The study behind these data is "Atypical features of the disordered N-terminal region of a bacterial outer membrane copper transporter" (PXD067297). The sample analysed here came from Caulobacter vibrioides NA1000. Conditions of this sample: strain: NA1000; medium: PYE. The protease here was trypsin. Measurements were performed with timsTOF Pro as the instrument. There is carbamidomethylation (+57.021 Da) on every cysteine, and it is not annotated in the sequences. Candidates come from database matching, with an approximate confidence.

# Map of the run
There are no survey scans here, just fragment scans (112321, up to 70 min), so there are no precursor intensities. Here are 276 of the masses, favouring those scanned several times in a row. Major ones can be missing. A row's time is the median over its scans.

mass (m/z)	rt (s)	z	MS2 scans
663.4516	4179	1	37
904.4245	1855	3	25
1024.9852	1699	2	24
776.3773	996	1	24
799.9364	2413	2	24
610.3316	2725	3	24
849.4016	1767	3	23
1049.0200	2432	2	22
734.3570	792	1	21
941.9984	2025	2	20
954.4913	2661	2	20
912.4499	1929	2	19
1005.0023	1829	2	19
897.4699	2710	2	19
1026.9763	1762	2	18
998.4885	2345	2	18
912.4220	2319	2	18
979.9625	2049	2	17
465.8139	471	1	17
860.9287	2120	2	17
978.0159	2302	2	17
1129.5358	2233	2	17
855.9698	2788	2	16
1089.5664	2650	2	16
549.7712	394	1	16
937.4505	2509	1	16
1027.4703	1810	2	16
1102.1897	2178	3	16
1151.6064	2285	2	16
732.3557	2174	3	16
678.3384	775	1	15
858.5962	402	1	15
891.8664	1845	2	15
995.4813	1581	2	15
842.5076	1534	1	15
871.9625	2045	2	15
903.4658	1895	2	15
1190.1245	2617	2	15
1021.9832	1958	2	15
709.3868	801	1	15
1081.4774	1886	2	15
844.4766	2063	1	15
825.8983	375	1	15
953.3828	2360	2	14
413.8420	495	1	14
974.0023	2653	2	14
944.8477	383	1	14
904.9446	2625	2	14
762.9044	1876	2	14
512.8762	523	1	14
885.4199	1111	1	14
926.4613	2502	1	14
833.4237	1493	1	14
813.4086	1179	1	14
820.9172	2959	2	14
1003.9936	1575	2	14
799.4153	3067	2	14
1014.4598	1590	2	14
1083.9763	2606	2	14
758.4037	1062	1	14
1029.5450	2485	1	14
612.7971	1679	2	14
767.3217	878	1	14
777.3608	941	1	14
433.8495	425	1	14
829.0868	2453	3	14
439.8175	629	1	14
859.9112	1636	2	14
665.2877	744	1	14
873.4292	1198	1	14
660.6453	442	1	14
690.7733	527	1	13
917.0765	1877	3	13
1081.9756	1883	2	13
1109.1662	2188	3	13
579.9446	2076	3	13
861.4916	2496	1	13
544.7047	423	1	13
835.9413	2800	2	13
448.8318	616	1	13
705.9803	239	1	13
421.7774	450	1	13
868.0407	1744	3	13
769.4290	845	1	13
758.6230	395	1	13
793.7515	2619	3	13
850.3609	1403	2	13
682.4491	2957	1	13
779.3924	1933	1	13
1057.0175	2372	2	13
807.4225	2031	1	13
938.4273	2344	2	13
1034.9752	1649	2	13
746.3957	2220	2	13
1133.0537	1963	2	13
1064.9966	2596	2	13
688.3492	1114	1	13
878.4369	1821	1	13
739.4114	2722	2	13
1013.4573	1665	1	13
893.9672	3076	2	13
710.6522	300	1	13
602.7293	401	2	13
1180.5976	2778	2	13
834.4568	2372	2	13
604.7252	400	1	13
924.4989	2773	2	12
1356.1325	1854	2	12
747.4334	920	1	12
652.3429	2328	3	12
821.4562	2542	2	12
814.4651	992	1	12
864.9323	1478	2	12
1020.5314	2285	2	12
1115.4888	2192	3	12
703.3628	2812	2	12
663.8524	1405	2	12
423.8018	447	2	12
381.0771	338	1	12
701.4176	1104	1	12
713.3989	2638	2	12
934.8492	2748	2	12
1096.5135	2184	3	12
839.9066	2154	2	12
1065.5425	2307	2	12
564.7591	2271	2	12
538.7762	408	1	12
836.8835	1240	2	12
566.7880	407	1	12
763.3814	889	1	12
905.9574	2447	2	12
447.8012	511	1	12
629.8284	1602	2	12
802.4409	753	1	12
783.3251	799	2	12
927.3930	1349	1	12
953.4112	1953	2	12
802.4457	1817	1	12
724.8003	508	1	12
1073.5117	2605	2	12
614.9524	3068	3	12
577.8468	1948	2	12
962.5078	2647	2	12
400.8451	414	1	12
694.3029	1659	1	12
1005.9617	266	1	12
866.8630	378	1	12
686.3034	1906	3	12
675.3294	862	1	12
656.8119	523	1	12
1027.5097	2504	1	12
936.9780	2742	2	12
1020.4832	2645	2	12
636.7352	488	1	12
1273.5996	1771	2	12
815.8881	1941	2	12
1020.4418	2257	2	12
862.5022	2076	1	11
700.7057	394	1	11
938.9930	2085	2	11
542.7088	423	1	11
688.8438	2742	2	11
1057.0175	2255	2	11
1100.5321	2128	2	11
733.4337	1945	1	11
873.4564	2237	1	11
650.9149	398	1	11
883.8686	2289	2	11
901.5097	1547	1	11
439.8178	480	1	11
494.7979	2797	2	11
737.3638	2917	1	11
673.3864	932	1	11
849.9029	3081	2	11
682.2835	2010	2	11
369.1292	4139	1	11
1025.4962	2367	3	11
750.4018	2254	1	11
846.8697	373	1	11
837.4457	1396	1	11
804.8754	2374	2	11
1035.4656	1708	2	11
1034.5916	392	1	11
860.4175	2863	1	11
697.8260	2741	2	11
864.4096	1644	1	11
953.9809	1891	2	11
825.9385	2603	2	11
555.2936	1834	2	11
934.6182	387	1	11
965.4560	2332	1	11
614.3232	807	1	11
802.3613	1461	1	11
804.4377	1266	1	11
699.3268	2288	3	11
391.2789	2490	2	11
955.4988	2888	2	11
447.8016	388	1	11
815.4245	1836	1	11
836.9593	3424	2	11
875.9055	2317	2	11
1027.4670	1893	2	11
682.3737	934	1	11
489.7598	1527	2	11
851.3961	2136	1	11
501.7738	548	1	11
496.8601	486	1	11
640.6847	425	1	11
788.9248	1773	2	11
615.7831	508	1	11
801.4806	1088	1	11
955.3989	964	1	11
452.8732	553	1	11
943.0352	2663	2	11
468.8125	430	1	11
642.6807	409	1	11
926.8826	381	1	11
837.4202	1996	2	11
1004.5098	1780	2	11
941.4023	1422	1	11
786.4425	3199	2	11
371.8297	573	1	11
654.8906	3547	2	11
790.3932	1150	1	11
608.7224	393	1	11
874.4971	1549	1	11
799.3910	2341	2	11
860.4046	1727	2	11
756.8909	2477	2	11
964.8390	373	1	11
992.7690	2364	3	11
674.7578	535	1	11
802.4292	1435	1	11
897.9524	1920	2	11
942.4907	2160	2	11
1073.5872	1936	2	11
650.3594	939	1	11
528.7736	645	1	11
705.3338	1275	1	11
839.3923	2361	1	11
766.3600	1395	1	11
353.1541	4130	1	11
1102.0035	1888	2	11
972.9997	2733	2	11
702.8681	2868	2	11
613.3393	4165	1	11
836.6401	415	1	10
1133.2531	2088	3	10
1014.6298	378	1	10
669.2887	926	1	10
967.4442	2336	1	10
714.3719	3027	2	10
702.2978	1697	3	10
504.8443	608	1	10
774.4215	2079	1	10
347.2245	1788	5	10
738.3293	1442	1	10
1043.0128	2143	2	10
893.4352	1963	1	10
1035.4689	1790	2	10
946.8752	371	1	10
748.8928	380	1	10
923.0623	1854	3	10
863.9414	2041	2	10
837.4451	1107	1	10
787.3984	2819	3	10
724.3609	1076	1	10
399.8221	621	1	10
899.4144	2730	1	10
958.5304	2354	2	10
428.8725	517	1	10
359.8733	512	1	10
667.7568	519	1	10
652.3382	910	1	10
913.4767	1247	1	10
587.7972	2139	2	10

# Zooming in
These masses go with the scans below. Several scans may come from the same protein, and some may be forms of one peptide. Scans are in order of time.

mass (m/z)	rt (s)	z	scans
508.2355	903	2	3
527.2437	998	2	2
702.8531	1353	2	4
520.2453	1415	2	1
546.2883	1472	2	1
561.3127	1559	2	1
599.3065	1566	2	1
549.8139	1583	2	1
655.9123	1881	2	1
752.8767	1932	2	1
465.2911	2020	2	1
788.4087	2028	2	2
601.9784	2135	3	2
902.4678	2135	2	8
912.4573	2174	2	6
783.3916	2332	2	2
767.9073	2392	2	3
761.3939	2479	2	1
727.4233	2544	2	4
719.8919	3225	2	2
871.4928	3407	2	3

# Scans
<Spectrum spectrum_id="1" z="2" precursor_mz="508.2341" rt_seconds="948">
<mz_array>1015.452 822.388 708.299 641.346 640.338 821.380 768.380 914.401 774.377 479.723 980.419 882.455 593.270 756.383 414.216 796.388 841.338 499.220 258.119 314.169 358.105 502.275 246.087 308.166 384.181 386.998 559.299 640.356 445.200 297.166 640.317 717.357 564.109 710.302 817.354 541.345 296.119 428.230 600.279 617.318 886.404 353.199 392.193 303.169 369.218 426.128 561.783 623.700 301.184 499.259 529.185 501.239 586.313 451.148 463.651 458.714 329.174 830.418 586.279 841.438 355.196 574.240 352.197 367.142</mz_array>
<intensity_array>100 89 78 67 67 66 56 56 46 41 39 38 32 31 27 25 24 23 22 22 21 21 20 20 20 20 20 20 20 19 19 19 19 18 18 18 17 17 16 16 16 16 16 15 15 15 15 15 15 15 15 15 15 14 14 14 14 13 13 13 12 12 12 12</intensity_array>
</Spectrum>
Putative IDs:
* GHIDMSAER	99%
Protein: Nickel-cobalt-cadmium resistance protein NccB (CCNA_02807, A0A0H3CAR8)
Peak identities: 593.270 = y5, 708.299 = y6, 821.380 = y7, 479.723 = y8^2, 841.338 = b8, 445.200 = y4-17

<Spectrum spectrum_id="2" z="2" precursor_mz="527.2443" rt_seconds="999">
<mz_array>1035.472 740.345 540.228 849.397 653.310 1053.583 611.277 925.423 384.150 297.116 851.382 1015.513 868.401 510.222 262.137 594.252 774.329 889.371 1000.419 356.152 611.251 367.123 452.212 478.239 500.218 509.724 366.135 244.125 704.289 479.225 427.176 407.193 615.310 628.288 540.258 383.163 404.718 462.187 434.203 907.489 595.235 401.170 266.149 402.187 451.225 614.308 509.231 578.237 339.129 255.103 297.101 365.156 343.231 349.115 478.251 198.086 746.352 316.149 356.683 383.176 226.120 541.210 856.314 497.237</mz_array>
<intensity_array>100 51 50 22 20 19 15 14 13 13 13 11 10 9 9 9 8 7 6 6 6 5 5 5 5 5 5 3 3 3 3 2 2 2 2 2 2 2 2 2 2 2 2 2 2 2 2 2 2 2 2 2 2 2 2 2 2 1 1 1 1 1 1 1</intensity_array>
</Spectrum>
Putative IDs:
* QGQSLDYDK	99%
Protein: DNA-directed RNA polymerase subunit alpha (rpoA, B8H4F8)
Peak identities: 262.137 = y2, 540.228 = y4, 653.310 = y5, 740.345 = y6, 868.401 = y7, 925.423 = y8, 244.125 = y2-18, 407.193 = y3-18, 851.382 = y7-17, 297.116 = b3-17, 383.163 = b4-18, 384.150 = b4-17, 497.237 = b5-17, 611.277 = b6-18, 889.371 = b8-18, 316.149 = internal-SLD

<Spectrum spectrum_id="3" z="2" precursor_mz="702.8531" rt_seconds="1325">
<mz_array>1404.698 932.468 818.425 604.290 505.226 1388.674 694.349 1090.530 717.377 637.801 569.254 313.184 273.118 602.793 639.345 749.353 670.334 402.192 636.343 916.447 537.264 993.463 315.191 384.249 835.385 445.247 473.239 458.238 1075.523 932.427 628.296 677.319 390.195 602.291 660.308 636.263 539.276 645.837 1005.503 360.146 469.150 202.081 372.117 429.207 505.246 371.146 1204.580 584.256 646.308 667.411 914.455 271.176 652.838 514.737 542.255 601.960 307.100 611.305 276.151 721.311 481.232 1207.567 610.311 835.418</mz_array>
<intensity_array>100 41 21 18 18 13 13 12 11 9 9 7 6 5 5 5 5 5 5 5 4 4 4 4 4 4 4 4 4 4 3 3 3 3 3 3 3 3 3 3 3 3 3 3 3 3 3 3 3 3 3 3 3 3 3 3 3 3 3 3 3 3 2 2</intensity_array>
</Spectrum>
Putative IDs:
* LSNSANTLVDGDAK	99%
Protein: ABC membrane transporter, periplasmic component (CCNA_02405, A0A0H3C9P7)
Peak identities: 390.195 = y4, 505.226 = y5, 604.290 = y6, 717.377 = y7, 818.425 = y8, 932.468 = y9, 1090.530 = y11, 1204.580 = y12, 602.793 = y12^2, 646.308 = y13^2, 473.239 = b5, 914.455 = y9-18, 537.264 = y11-17^2, 637.801 = y13-17^2, 1404.698 = prec, 273.118 = internal-NSA

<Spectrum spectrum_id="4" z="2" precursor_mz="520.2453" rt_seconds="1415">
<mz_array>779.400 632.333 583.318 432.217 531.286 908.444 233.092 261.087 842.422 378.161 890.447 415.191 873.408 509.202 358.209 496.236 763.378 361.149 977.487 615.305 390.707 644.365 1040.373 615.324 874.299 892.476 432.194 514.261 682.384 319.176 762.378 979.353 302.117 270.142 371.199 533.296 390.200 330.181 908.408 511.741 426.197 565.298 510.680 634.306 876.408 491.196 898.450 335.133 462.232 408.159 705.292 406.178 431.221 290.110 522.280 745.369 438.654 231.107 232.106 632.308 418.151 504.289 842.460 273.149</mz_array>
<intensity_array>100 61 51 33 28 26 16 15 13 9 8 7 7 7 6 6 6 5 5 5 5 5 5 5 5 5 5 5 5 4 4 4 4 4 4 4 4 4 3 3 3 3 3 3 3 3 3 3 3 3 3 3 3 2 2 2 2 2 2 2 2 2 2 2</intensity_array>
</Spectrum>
Putative IDs:
* MEFTVNNGK	99%
Protein: DNA-directed RNA polymerase subunit alpha (rpoA, B8H4F8)
Peak identities: 432.217 = y4, 531.286 = y5, 632.333 = y6, 779.400 = y7, 390.200 = y7^2, 908.444 = y8, 261.087 = b2, 408.159 = b3, 509.202 = b4, 415.191 = y4-17, 514.261 = y5-17, 615.305 = y6-17, 762.378 = y7-17, 491.196 = b4-18, 705.292 = b6-17, 233.092 = a2, 378.161 = internal-EFT, 462.232 = internal-FTVN

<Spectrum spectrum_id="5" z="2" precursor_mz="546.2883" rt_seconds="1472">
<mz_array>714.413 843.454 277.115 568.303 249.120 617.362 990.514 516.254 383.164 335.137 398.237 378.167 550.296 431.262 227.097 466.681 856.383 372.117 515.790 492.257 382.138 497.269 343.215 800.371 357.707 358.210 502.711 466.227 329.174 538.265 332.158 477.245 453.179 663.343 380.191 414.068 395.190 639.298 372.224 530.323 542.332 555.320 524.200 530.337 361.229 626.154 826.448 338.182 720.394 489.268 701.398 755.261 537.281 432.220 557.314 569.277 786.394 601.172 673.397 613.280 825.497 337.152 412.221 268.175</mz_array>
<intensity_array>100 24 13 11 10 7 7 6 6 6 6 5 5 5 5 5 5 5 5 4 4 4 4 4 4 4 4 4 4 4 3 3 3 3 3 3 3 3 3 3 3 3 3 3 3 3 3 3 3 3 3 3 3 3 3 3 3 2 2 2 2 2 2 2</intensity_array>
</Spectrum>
Putative IDs:
* TFEPSVAAAAK	99%
Protein: mannose-1-phosphate guanylyltransferase (CCNA_03733, A0A0H3CDV9)
Peak identities: 431.262 = y5, 530.323 = y6, 617.362 = y7, 714.413 = y8, 357.707 = y8^2, 843.454 = y9, 990.514 = y10, 249.120 = b2, 378.167 = b3, 537.281 = prec-18^2, 277.115 = internal-FE, 497.269 = internal-PSVAAA

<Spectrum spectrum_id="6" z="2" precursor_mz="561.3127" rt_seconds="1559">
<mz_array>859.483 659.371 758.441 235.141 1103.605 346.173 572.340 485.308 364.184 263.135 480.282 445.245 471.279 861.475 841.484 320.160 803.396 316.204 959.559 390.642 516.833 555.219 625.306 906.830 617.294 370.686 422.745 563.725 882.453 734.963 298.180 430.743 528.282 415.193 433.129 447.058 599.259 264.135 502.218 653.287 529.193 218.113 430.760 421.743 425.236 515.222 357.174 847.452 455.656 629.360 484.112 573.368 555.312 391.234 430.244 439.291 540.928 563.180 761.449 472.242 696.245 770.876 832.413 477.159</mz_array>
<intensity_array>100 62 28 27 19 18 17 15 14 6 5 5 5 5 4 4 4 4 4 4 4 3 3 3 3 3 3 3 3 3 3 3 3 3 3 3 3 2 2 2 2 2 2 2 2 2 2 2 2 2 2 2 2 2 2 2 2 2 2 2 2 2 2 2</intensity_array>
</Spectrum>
Putative IDs:
* YVTVSSPIAGK	99%
Protein: Nickel-cobalt-cadmium resistance protein NccB (CCNA_02807, A0A0H3CAR8)
Peak identities: 485.308 = y5, 572.340 = y6, 659.371 = y7, 758.441 = y8, 859.483 = y9, 430.244 = y9^2, 263.135 = b2, 364.184 = b3, 847.452 = b8, 555.312 = y6-17, 841.484 = y9-18, 346.173 = b3-18, 445.245 = b4-18, 235.141 = a2

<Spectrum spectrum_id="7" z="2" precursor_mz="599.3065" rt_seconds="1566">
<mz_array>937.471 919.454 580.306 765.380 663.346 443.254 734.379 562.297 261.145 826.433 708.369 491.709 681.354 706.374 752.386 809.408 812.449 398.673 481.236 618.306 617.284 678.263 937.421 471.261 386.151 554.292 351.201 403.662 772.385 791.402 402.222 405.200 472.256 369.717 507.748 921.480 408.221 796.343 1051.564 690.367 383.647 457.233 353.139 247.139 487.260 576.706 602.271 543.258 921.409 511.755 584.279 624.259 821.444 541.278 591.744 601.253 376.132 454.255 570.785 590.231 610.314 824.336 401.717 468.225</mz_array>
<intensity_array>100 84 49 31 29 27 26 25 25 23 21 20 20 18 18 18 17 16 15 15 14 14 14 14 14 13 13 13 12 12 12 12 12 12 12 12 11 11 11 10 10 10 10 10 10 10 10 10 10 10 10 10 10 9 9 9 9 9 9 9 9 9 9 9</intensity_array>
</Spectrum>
Putative IDs:
* ATGPGPVTAGQIE	99%
Protein: DNA-directed RNA polymerase subunit alpha (rpoA, B8H4F8)
Peak identities: 261.145 = y2, 618.306 = y6, 481.236 = b6, 580.306 = b7, 681.354 = b8, 752.386 = b9, 809.408 = b10, 937.471 = b11, 562.297 = b7-18, 663.346 = b8-18, 734.379 = b9-18, 791.402 = b10-18, 919.454 = b11-18, 351.201 = internal-PGPV, 554.292 = internal-PVTAGQ

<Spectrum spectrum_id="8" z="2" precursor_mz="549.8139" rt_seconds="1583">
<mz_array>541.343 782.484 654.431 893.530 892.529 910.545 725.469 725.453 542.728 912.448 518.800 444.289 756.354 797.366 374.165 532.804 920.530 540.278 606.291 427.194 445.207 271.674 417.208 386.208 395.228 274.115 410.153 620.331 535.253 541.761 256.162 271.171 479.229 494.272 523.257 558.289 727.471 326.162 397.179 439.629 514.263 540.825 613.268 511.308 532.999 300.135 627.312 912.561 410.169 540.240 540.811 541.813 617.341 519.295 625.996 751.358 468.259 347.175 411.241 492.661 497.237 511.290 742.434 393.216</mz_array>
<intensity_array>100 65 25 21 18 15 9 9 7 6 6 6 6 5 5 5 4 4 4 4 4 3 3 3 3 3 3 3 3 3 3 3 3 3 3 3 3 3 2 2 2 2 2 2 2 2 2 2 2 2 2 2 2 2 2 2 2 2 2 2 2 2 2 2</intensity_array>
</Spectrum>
Putative IDs:
* TSQGALPAVVR	99%
Protein: Nickel-cobalt-cadmium resistance protein NccB (CCNA_02807, A0A0H3CAR8)
Peak identities: 444.289 = y4, 541.343 = y5, 654.431 = y6, 725.469 = y7, 782.484 = y8, 910.545 = y9, 374.165 = b4, 445.207 = b5, 558.289 = b6, 893.530 = y9-17, 427.194 = b5-18, 540.278 = b6-18, 417.208 = a5, 540.811 = prec-18^2

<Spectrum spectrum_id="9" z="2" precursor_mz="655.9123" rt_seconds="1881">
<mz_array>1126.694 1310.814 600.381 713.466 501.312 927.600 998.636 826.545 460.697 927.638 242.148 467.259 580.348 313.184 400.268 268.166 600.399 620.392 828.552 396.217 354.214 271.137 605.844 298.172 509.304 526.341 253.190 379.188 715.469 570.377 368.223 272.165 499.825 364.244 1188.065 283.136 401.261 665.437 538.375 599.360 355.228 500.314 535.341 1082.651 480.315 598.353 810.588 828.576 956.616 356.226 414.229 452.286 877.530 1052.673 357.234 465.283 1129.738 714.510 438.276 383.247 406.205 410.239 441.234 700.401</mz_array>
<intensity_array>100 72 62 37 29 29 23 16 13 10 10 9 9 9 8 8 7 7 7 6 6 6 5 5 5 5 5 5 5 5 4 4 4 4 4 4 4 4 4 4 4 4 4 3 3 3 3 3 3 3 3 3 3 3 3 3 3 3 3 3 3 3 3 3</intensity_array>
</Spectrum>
Putative IDs:
* AIGAATLLVTKPR	99%
Protein: mannose-1-phosphate guanylyltransferase (CCNA_03733, A0A0H3CDV9)
Peak identities: 400.268 = y3, 501.312 = y4, 600.381 = y5, 713.466 = y6, 357.234 = y6^2, 826.545 = y7, 927.600 = y8, 998.636 = y9, 499.825 = y9^2, 535.341 = y10^2, 1126.694 = y11, 620.392 = y12^2, 242.148 = b3, 313.184 = b4, 598.353 = b7, 383.247 = y3-17, 526.341 = y10-18^2, 467.259 = b6-18, 580.348 = b7-18, 1310.814 = prec

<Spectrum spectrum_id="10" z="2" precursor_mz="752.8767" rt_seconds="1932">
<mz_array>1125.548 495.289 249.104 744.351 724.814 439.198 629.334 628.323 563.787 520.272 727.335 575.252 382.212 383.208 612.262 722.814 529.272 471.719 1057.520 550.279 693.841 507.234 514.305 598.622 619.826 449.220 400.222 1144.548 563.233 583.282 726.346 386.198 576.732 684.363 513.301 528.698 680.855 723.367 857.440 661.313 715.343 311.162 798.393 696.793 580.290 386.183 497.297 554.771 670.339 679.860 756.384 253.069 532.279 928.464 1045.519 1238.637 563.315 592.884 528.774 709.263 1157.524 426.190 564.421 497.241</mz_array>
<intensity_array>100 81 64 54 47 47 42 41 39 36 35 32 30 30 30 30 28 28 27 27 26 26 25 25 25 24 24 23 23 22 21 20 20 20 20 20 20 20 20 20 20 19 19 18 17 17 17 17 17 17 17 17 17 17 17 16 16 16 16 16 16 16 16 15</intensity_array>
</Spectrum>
Putative IDs:
* ALQSIDQTAQSITE	99%
Protein: ABC membrane transporter, periplasmic component (CCNA_02405, A0A0H3C9P7)
Peak identities: 249.104 = y2, 449.220 = y4, 400.222 = b4, 513.301 = b5, 628.323 = b6, 756.384 = b7, 857.440 = b8, 928.464 = b9, 382.212 = b4-18, 495.289 = b5-18, 1125.548 = b11-18, 1238.637 = b12-18, 744.351 = prec-17^2

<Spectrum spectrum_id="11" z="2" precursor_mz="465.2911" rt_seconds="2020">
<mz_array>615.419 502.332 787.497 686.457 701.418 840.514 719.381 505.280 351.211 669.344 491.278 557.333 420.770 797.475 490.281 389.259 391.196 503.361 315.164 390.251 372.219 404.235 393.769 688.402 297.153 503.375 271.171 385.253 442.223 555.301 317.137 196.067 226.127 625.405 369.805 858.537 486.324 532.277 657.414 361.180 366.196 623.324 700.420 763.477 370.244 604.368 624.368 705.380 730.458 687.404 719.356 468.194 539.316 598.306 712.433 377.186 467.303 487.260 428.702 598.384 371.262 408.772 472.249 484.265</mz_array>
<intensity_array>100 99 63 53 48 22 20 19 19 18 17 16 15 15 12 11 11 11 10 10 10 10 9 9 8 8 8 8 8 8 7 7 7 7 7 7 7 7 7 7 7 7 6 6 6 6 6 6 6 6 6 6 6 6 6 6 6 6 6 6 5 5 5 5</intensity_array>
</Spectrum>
Putative IDs:
* AATAILTLR	99%
Protein: Nickel-cobalt-cadmium resistance protein NccB (CCNA_02807, A0A0H3CAR8)
Peak identities: 502.332 = y4, 615.419 = y5, 686.457 = y6, 787.497 = y7, 858.537 = y8, 315.164 = b4, 372.219 = y3-17, 598.384 = y5-17, 385.253 = y7-18^2, 840.514 = y8-18, 420.770 = y8-18^2, 297.153 = b4-18, 624.368 = b7-18

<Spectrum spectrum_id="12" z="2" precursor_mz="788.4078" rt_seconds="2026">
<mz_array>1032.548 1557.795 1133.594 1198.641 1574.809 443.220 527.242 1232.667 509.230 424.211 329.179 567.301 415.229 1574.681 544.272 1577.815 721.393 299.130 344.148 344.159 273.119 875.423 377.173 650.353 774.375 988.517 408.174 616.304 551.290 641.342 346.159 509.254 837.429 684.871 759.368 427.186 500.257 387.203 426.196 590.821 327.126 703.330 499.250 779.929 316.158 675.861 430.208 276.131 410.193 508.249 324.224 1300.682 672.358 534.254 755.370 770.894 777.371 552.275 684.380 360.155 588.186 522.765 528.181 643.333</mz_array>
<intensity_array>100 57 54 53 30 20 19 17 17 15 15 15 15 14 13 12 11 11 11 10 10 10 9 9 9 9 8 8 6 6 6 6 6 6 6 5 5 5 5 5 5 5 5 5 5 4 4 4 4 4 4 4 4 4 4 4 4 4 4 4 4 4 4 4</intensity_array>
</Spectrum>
Putative IDs:
* TNGAVTPVDAVAYAAR	90%
Protein: DNA-directed RNA polymerase subunit alpha (rpoA, B8H4F8)
Peak identities: 551.290 = y5, 650.353 = y6, 721.393 = y7, 1032.548 = y10, 1133.594 = y11, 567.301 = y11^2, 1232.667 = y12, 273.119 = b3, 344.159 = b4, 443.220 = b5, 544.272 = b6, 672.358 = y14-17^2, 327.126 = b4-17, 426.196 = b5-17, 527.242 = b6-17, 415.229 = a5, 329.179 = internal-GAVT

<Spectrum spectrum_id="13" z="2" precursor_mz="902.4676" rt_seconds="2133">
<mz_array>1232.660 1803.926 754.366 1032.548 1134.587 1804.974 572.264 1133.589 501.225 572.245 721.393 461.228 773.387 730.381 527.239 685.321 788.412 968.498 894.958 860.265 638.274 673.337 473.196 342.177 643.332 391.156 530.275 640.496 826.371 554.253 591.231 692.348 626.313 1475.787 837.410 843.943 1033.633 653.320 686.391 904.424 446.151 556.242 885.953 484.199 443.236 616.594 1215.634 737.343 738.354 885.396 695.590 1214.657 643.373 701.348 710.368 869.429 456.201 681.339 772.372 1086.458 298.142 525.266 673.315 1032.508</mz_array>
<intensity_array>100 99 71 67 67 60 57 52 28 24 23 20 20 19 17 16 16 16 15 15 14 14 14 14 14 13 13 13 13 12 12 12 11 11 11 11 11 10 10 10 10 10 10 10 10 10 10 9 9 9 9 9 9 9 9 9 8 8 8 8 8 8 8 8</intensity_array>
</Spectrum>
Against scan 12, the neutral mass is about 228.12 Da heavier. Shared peaks include that scan's y7, y10, y11 and y12. Moved by the same mass: that scan's b4 to 572.264 (b6 here).
Putative IDs:
* VETNGAVTPVDAVAYAAR	90%
Protein: DNA-directed RNA polymerase subunit alpha (rpoA, B8H4F8)
Peak identities: 721.393 = y7, 1032.548 = y10, 1133.589 = y11, 1232.660 = y12, 788.412 = y16^2, 501.225 = b5, 572.264 = b6, 772.372 = b8, 869.429 = b9, 968.498 = b10, 1214.657 = y12-18, 1215.634 = y12-17, 643.332 = y13-18^2, 484.199 = b5-17, 554.253 = b6-18, 653.320 = b7-18, 754.366 = b8-18, 342.177 = internal-NGAV, 1134.587 = y11+i

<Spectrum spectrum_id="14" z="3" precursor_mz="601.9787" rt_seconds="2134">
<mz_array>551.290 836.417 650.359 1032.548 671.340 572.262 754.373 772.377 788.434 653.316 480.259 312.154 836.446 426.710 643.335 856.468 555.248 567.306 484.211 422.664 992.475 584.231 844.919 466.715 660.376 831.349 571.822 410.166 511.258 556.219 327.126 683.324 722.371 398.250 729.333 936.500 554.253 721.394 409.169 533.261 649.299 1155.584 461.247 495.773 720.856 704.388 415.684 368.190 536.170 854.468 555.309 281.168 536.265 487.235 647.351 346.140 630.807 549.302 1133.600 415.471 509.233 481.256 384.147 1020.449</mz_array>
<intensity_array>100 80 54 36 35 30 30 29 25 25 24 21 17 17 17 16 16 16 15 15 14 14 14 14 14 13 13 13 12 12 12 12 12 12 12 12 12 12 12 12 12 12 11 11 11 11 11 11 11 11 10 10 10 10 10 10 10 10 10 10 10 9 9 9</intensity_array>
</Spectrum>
The same neutral mass as scan 13, in a different charge state and at about the same time. The peaks in common include that scan's b6, b8, y7, y10 and y11.
Putative IDs:
* VETNGAVTPVDAVAYAAR	90%
Protein: DNA-directed RNA polymerase subunit alpha (rpoA, B8H4F8)
Peak identities: 480.259 = y4, 551.290 = y5, 650.359 = y6, 721.394 = y7, 836.417 = y8, 1032.548 = y10, 1133.600 = y11, 567.306 = y11^2, 572.262 = b6, 671.340 = b7, 772.377 = b8, 312.154 = b3-18, 484.211 = b5-17, 554.253 = b6-18, 555.248 = b6-17, 653.316 = b7-18, 754.373 = b8-18, 643.335 = a7

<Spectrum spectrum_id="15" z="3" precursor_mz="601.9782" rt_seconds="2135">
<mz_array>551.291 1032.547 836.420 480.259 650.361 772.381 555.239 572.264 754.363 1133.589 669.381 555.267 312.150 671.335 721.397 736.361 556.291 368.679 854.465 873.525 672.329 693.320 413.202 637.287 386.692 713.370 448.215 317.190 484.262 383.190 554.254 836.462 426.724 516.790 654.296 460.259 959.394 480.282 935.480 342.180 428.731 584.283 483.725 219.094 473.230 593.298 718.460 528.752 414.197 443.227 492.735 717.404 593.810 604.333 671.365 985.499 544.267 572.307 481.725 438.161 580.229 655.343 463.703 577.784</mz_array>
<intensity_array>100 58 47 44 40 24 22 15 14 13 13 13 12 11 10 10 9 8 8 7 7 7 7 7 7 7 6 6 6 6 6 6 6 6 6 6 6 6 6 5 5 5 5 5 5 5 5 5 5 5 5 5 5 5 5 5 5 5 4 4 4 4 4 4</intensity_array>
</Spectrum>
The same precursor as scan 14 and at about the same time. Recurring here: that scan's b8, y4, y5, y6, y7, y8, y10 and y11.
Putative IDs:
* VETNGAVTPVDAVAYAAR	99%
Protein: DNA-directed RNA polymerase subunit alpha (rpoA, B8H4F8)
Peak identities: 317.190 = y3, 480.259 = y4, 551.291 = y5, 650.361 = y6, 721.397 = y7, 836.420 = y8, 935.480 = y9, 1032.547 = y10, 1133.589 = y11, 572.264 = b6, 671.335 = b7, 772.381 = b8, 312.150 = b3-18, 554.254 = b6-18, 555.239 = b6-17, 654.296 = b7-17, 754.363 = b8-18, 544.267 = a6, 383.190 = internal-PVDA, 413.202 = internal-TPVD

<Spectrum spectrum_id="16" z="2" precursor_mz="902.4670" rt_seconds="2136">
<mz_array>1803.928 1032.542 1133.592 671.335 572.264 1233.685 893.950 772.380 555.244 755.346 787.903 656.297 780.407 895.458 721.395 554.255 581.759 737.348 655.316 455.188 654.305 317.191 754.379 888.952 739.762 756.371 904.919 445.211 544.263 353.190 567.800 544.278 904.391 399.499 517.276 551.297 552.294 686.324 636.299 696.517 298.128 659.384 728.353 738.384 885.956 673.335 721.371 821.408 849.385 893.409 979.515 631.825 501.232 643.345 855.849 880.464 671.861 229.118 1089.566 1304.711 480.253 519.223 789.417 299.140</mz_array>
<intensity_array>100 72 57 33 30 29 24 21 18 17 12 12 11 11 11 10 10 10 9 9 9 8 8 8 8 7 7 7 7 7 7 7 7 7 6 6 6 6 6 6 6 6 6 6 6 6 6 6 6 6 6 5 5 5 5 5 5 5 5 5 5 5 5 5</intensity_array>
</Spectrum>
Same precursor as scan 13 and at about the same time. The peaks in common include scan 13's b5, b6, b8, y7, y10 and y11.
Putative IDs:
* VETNGAVTPVDAVAYAAR	99%
Protein: DNA-directed RNA polymerase subunit alpha (rpoA, B8H4F8)
Peak identities: 317.191 = y3, 480.253 = y4, 551.297 = y5, 721.395 = y7, 1032.542 = y10, 1133.592 = y11, 229.118 = b2, 501.232 = b5, 572.264 = b6, 671.335 = b7, 772.380 = b8, 643.345 = y13-18^2, 671.861 = y14-18^2, 554.255 = b6-18, 555.244 = b6-17, 654.305 = b7-17, 754.379 = b8-18, 755.346 = b8-17, 893.950 = prec-17^2

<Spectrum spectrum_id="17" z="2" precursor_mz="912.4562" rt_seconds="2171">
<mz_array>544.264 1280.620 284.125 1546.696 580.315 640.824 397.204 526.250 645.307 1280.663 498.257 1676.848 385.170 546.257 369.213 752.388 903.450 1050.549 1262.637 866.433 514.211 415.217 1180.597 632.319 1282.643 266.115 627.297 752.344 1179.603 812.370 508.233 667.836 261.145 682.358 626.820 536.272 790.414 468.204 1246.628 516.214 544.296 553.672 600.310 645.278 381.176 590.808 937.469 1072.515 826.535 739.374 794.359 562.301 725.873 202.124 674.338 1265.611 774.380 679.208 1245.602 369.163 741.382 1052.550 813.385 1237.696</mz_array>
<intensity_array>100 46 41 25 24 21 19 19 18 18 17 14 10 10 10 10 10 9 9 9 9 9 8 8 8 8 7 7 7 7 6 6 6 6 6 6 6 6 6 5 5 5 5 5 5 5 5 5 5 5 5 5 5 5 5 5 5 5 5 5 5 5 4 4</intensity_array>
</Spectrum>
Compared with scan 7, this peptide measures about 626.30 Da heavier. Shared peaks include that scan's b7, b9, b11 and y2.
Putative IDs:
* ATGPGPVTAGQIETPADIE	90%
Protein: DNA-directed RNA polymerase subunit alpha (rpoA, B8H4F8)
Peak identities: 261.145 = y2, 544.264 = y5, 645.307 = y6, 1072.515 = y10, 580.315 = b7, 752.388 = b9, 937.469 = b11, 1050.549 = b12, 1179.603 = b13, 1280.663 = b14, 1676.848 = b18, 526.250 = y5-18, 627.297 = y6-18, 562.301 = b7-18, 1262.637 = b14-18, 903.450 = prec-18^2, 284.125 = internal-PAD, 369.213 = internal-PVTA, 385.170 = internal-TPAD, 1180.597 = b13+i

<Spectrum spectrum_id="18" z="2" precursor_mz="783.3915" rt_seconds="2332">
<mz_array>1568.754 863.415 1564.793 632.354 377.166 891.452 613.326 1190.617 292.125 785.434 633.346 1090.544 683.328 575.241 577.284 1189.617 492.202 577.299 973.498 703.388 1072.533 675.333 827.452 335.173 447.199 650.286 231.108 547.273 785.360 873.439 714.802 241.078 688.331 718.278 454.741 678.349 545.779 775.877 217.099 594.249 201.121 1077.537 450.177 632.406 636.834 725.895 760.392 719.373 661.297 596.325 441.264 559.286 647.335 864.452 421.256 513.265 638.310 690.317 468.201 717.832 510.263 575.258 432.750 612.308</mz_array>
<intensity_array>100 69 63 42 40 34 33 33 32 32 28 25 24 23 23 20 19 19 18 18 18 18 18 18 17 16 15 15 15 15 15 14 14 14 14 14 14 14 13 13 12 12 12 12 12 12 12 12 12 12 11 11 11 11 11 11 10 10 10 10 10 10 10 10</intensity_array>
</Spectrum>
Putative IDs:
* SFGATLTNVQAVTQE	99%
Protein: ABC membrane transporter, periplasmic component (CCNA_02405, A0A0H3C9P7)
Peak identities: 377.166 = y3, 547.273 = y5, 675.333 = y6, 292.125 = b3, 577.299 = b6, 678.349 = b7, 891.452 = b9, 1090.544 = b11, 1189.617 = b12, 217.099 = b2-18, 559.286 = b6-18, 873.439 = b9-18, 1072.533 = b11-18

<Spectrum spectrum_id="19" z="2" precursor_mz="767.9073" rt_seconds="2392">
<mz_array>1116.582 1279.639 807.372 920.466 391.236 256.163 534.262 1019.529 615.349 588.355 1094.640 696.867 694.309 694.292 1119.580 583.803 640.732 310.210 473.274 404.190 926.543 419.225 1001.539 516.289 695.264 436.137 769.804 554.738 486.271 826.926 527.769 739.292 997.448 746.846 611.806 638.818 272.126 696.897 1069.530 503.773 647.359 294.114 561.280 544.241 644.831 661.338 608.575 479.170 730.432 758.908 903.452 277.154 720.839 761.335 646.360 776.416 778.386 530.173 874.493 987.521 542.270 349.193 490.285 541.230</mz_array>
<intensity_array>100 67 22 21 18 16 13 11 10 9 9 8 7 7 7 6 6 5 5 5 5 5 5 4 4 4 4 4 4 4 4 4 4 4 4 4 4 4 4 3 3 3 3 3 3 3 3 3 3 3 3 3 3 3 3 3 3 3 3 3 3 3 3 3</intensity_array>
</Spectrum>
Putative IDs:
* AAIYPVILCGGSGTR	99%
Protein: mannose-1-phosphate guanylyltransferase (CCNA_03733, A0A0H3CDV9)
Peak identities: 534.262 = y6, 694.292 = y7, 807.372 = y8, 404.190 = y8^2, 920.466 = y9, 1019.529 = y10, 1116.582 = y11, 1279.639 = y12, 696.867 = y13^2, 256.163 = b3, 419.225 = b4, 516.289 = b5, 615.349 = b6, 1001.539 = b9, 903.452 = y9-17, 391.236 = a4, 758.908 = prec-18^2, 277.154 = internal-IY, 310.210 = internal-PVI, 473.274 = internal-IYPV, 486.271 = internal-VILC

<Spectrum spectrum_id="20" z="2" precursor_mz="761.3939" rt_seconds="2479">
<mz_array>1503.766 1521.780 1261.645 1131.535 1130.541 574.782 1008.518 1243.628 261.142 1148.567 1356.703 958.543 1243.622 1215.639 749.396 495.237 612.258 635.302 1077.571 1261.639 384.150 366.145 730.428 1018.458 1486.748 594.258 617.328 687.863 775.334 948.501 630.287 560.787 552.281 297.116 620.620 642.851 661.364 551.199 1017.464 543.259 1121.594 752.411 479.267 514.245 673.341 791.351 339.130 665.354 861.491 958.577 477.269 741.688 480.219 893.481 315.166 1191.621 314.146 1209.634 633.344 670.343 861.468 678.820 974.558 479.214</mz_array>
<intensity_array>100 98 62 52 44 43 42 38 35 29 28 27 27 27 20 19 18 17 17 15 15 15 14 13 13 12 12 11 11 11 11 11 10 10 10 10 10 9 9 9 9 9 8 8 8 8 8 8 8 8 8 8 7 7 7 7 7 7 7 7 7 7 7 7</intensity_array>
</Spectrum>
Relative to scan 2, this peptide measures about 468.30 Da heavier. Shifted by that mass: that scan's y2 to 730.428 (y6 here), y4 to 1008.518 (y8 here), y5 to 1121.594 (y9 here).
Putative IDs:
* QGQSLDYDKLILE	99%
Protein: DNA-directed RNA polymerase subunit alpha (rpoA, B8H4F8)
Peak identities: 261.142 = y2, 730.428 = y6, 893.481 = y7, 1008.518 = y8, 1121.594 = y9, 314.146 = b3, 1148.567 = b10, 574.782 = b10^2, 1261.639 = b11, 687.863 = b12^2, 1191.621 = y10-17, 297.116 = b3-17, 384.150 = b4-17, 612.258 = b6-17, 775.334 = b7-17, 1017.464 = b9-18, 1018.458 = b9-17, 1130.541 = b10-18, 1131.535 = b10-17, 1243.628 = b11-18, 1356.703 = b12-18, 1521.780 = prec, 479.214 = internal-SLDY

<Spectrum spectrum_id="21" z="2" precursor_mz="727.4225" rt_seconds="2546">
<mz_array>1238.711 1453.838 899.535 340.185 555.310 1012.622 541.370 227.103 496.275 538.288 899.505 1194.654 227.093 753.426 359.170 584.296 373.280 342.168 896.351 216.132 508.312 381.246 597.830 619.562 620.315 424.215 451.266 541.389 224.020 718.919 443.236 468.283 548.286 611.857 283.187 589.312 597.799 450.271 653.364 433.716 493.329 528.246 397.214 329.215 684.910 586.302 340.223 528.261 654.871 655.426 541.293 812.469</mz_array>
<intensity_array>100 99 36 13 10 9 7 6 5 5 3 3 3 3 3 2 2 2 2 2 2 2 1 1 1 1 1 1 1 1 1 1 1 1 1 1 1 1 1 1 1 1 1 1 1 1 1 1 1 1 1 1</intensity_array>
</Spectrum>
Putative IDs:
* SKPELPFNPALLK	99%
Protein: DNA-directed RNA polymerase subunit alpha (rpoA, B8H4F8)
Peak identities: 373.280 = y3, 541.370 = y5, 899.535 = y8, 450.271 = y8^2, 1012.622 = y9, 1238.711 = y11, 216.132 = b2, 555.310 = b5, 541.293 = b10^2, 1194.654 = b11, 597.830 = b11^2, 424.215 = b4-18, 538.288 = b5-17, 589.312 = b11-17^2, 718.919 = prec-17^2, 1453.838 = prec, 227.103 = internal-PE, 340.185 = internal-PEL, 359.170 = internal-PFN, 468.283 = internal-KPEL

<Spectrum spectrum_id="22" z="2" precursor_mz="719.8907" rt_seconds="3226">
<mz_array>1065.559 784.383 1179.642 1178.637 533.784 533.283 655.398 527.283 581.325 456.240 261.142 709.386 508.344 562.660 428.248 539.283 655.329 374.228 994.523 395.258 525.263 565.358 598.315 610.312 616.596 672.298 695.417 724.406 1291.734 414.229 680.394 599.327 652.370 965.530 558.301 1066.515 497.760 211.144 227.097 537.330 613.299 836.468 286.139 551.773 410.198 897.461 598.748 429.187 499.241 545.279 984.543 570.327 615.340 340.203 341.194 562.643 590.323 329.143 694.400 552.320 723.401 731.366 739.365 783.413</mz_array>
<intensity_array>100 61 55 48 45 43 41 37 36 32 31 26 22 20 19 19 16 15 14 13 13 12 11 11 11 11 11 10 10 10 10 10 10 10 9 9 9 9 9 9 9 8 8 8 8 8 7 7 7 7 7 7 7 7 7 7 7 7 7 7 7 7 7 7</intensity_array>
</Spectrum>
Putative IDs:
* LGDAVAAGEPLALIE	99%
Protein: Nickel-cobalt-cadmium resistance protein NccB (CCNA_02807, A0A0H3CAR8)
Peak identities: 261.142 = y2, 374.228 = y3, 655.398 = y6, 286.139 = b3, 456.240 = b5, 527.283 = b6, 598.315 = b7, 655.329 = b8, 784.383 = b9, 994.523 = b11, 1065.559 = b12, 1178.637 = b13, 1291.734 = b14, 965.530 = y10-18, 428.248 = a5, 211.144 = internal-PL, 329.143 = internal-AAGE, 508.344 = internal-PLALI, 1179.642 = b13+i

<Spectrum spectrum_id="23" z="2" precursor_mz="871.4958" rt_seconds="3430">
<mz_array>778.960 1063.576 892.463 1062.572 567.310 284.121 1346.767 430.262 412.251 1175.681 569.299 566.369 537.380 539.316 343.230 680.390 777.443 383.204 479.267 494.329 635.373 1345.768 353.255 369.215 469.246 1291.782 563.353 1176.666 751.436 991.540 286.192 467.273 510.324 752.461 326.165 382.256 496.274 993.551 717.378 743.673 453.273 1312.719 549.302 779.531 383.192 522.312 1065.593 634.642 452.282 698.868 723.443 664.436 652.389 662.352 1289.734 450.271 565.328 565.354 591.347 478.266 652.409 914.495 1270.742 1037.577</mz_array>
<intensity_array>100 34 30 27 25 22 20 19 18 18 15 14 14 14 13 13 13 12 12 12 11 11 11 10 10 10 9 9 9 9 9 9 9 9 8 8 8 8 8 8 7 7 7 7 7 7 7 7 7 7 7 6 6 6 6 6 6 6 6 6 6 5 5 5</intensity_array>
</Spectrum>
Putative IDs:
* DAPIGLIAVDALYSPVK	90%
Protein: DNA-directed RNA polymerase subunit alpha (rpoA, B8H4F8)
Peak identities: 343.230 = y3, 430.262 = y4, 777.443 = y7, 892.463 = y8, 991.540 = y9, 496.274 = y9^2, 1062.572 = y10, 1175.681 = y11, 1345.768 = y13, 284.121 = b3, 567.310 = b6, 680.390 = b7, 751.436 = b8, 1312.719 = b13, 412.251 = y4-18, 1270.742 = y12-18, 549.302 = b6-18, 539.316 = a6, 494.329 = internal-PIGLI, 1063.576 = y10+i

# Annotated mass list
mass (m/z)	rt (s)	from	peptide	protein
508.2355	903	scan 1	GHIDMSAER	Nickel-cobalt-cadmium resistance protein NccB (A0A0H3CAR8)
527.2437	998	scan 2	QGQSLDYDK	rpoA
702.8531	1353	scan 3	LSNSANTLVDGDAK	ABC membrane transporter, periplasmic component (A0A0H3C9P7)
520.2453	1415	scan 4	MEFTVNNGK	rpoA
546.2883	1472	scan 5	TFEPSVAAAAK	mannose-1-phosphate guanylyltransferase (A0A0H3CDV9)
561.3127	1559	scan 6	YVTVSSPIAGK	Nickel-cobalt-cadmium resistance protein NccB (A0A0H3CAR8)
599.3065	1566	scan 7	ATGPGPVTAGQIE	rpoA
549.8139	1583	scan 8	TSQGALPAVVR	Nickel-cobalt-cadmium resistance protein NccB (A0A0H3CAR8)
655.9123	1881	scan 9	AIGAATLLVTKPR	mannose-1-phosphate guanylyltransferase (A0A0H3CDV9)
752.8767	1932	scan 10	ALQSIDQTAQSITE	ABC membrane transporter, periplasmic component (A0A0H3C9P7)
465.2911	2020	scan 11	AATAILTLR	Nickel-cobalt-cadmium resistance protein NccB (A0A0H3CAR8)
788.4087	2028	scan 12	TNGAVTPVDAVAYAAR	rpoA
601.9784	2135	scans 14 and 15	VETNGAVTPVDAVAYAAR	rpoA
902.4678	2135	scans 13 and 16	VETNGAVTPVDAVAYAAR	rpoA
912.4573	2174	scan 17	ATGPGPVTAGQIETPADIE	rpoA
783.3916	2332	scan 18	SFGATLTNVQAVTQE	ABC membrane transporter, periplasmic component (A0A0H3C9P7)
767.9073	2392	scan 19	AAIYPVILCGGSGTR	mannose-1-phosphate guanylyltransferase (A0A0H3CDV9)
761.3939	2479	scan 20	QGQSLDYDKLILE	rpoA
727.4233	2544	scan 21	SKPELPFNPALLK	rpoA
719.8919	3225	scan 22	LGDAVAAGEPLALIE	Nickel-cobalt-cadmium resistance protein NccB (A0A0H3CAR8)
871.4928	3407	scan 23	DAPIGLIAVDALYSPVK	rpoA

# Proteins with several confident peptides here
- Scans 1, 6, 8, 11 and 22: 5 peptides of Nickel-cobalt-cadmium resistance protein NccB (CCNA_02807, A0A0H3CAR8). These scans cover residues 74-82, 133-147, 221-231, 282-292 and 304-312 of its 411 residues.
- Scans 2, 4, 7, 12, 13, 14, 15, 16, 17, 20, 21 and 23: 9 peptides of DNA-directed RNA polymerase subunit alpha (rpoA, B8H4F8). These scans cover residues 107-125, 144-152, 164-180, 191-221 and 244-256 of its 338 residues.
- Scans 3, 10 and 18: 3 peptides of ABC membrane transporter, periplasmic component (CCNA_02405, A0A0H3C9P7). These scans cover residues 174-188 and 202-229 of its 312 residues.
- Scans 5, 9 and 19: 3 peptides of mannose-1-phosphate guanylyltransferase (CCNA_03733, A0A0H3CDV9). These scans cover residues 2-16, 211-221 and 424-436 of its 436 residues.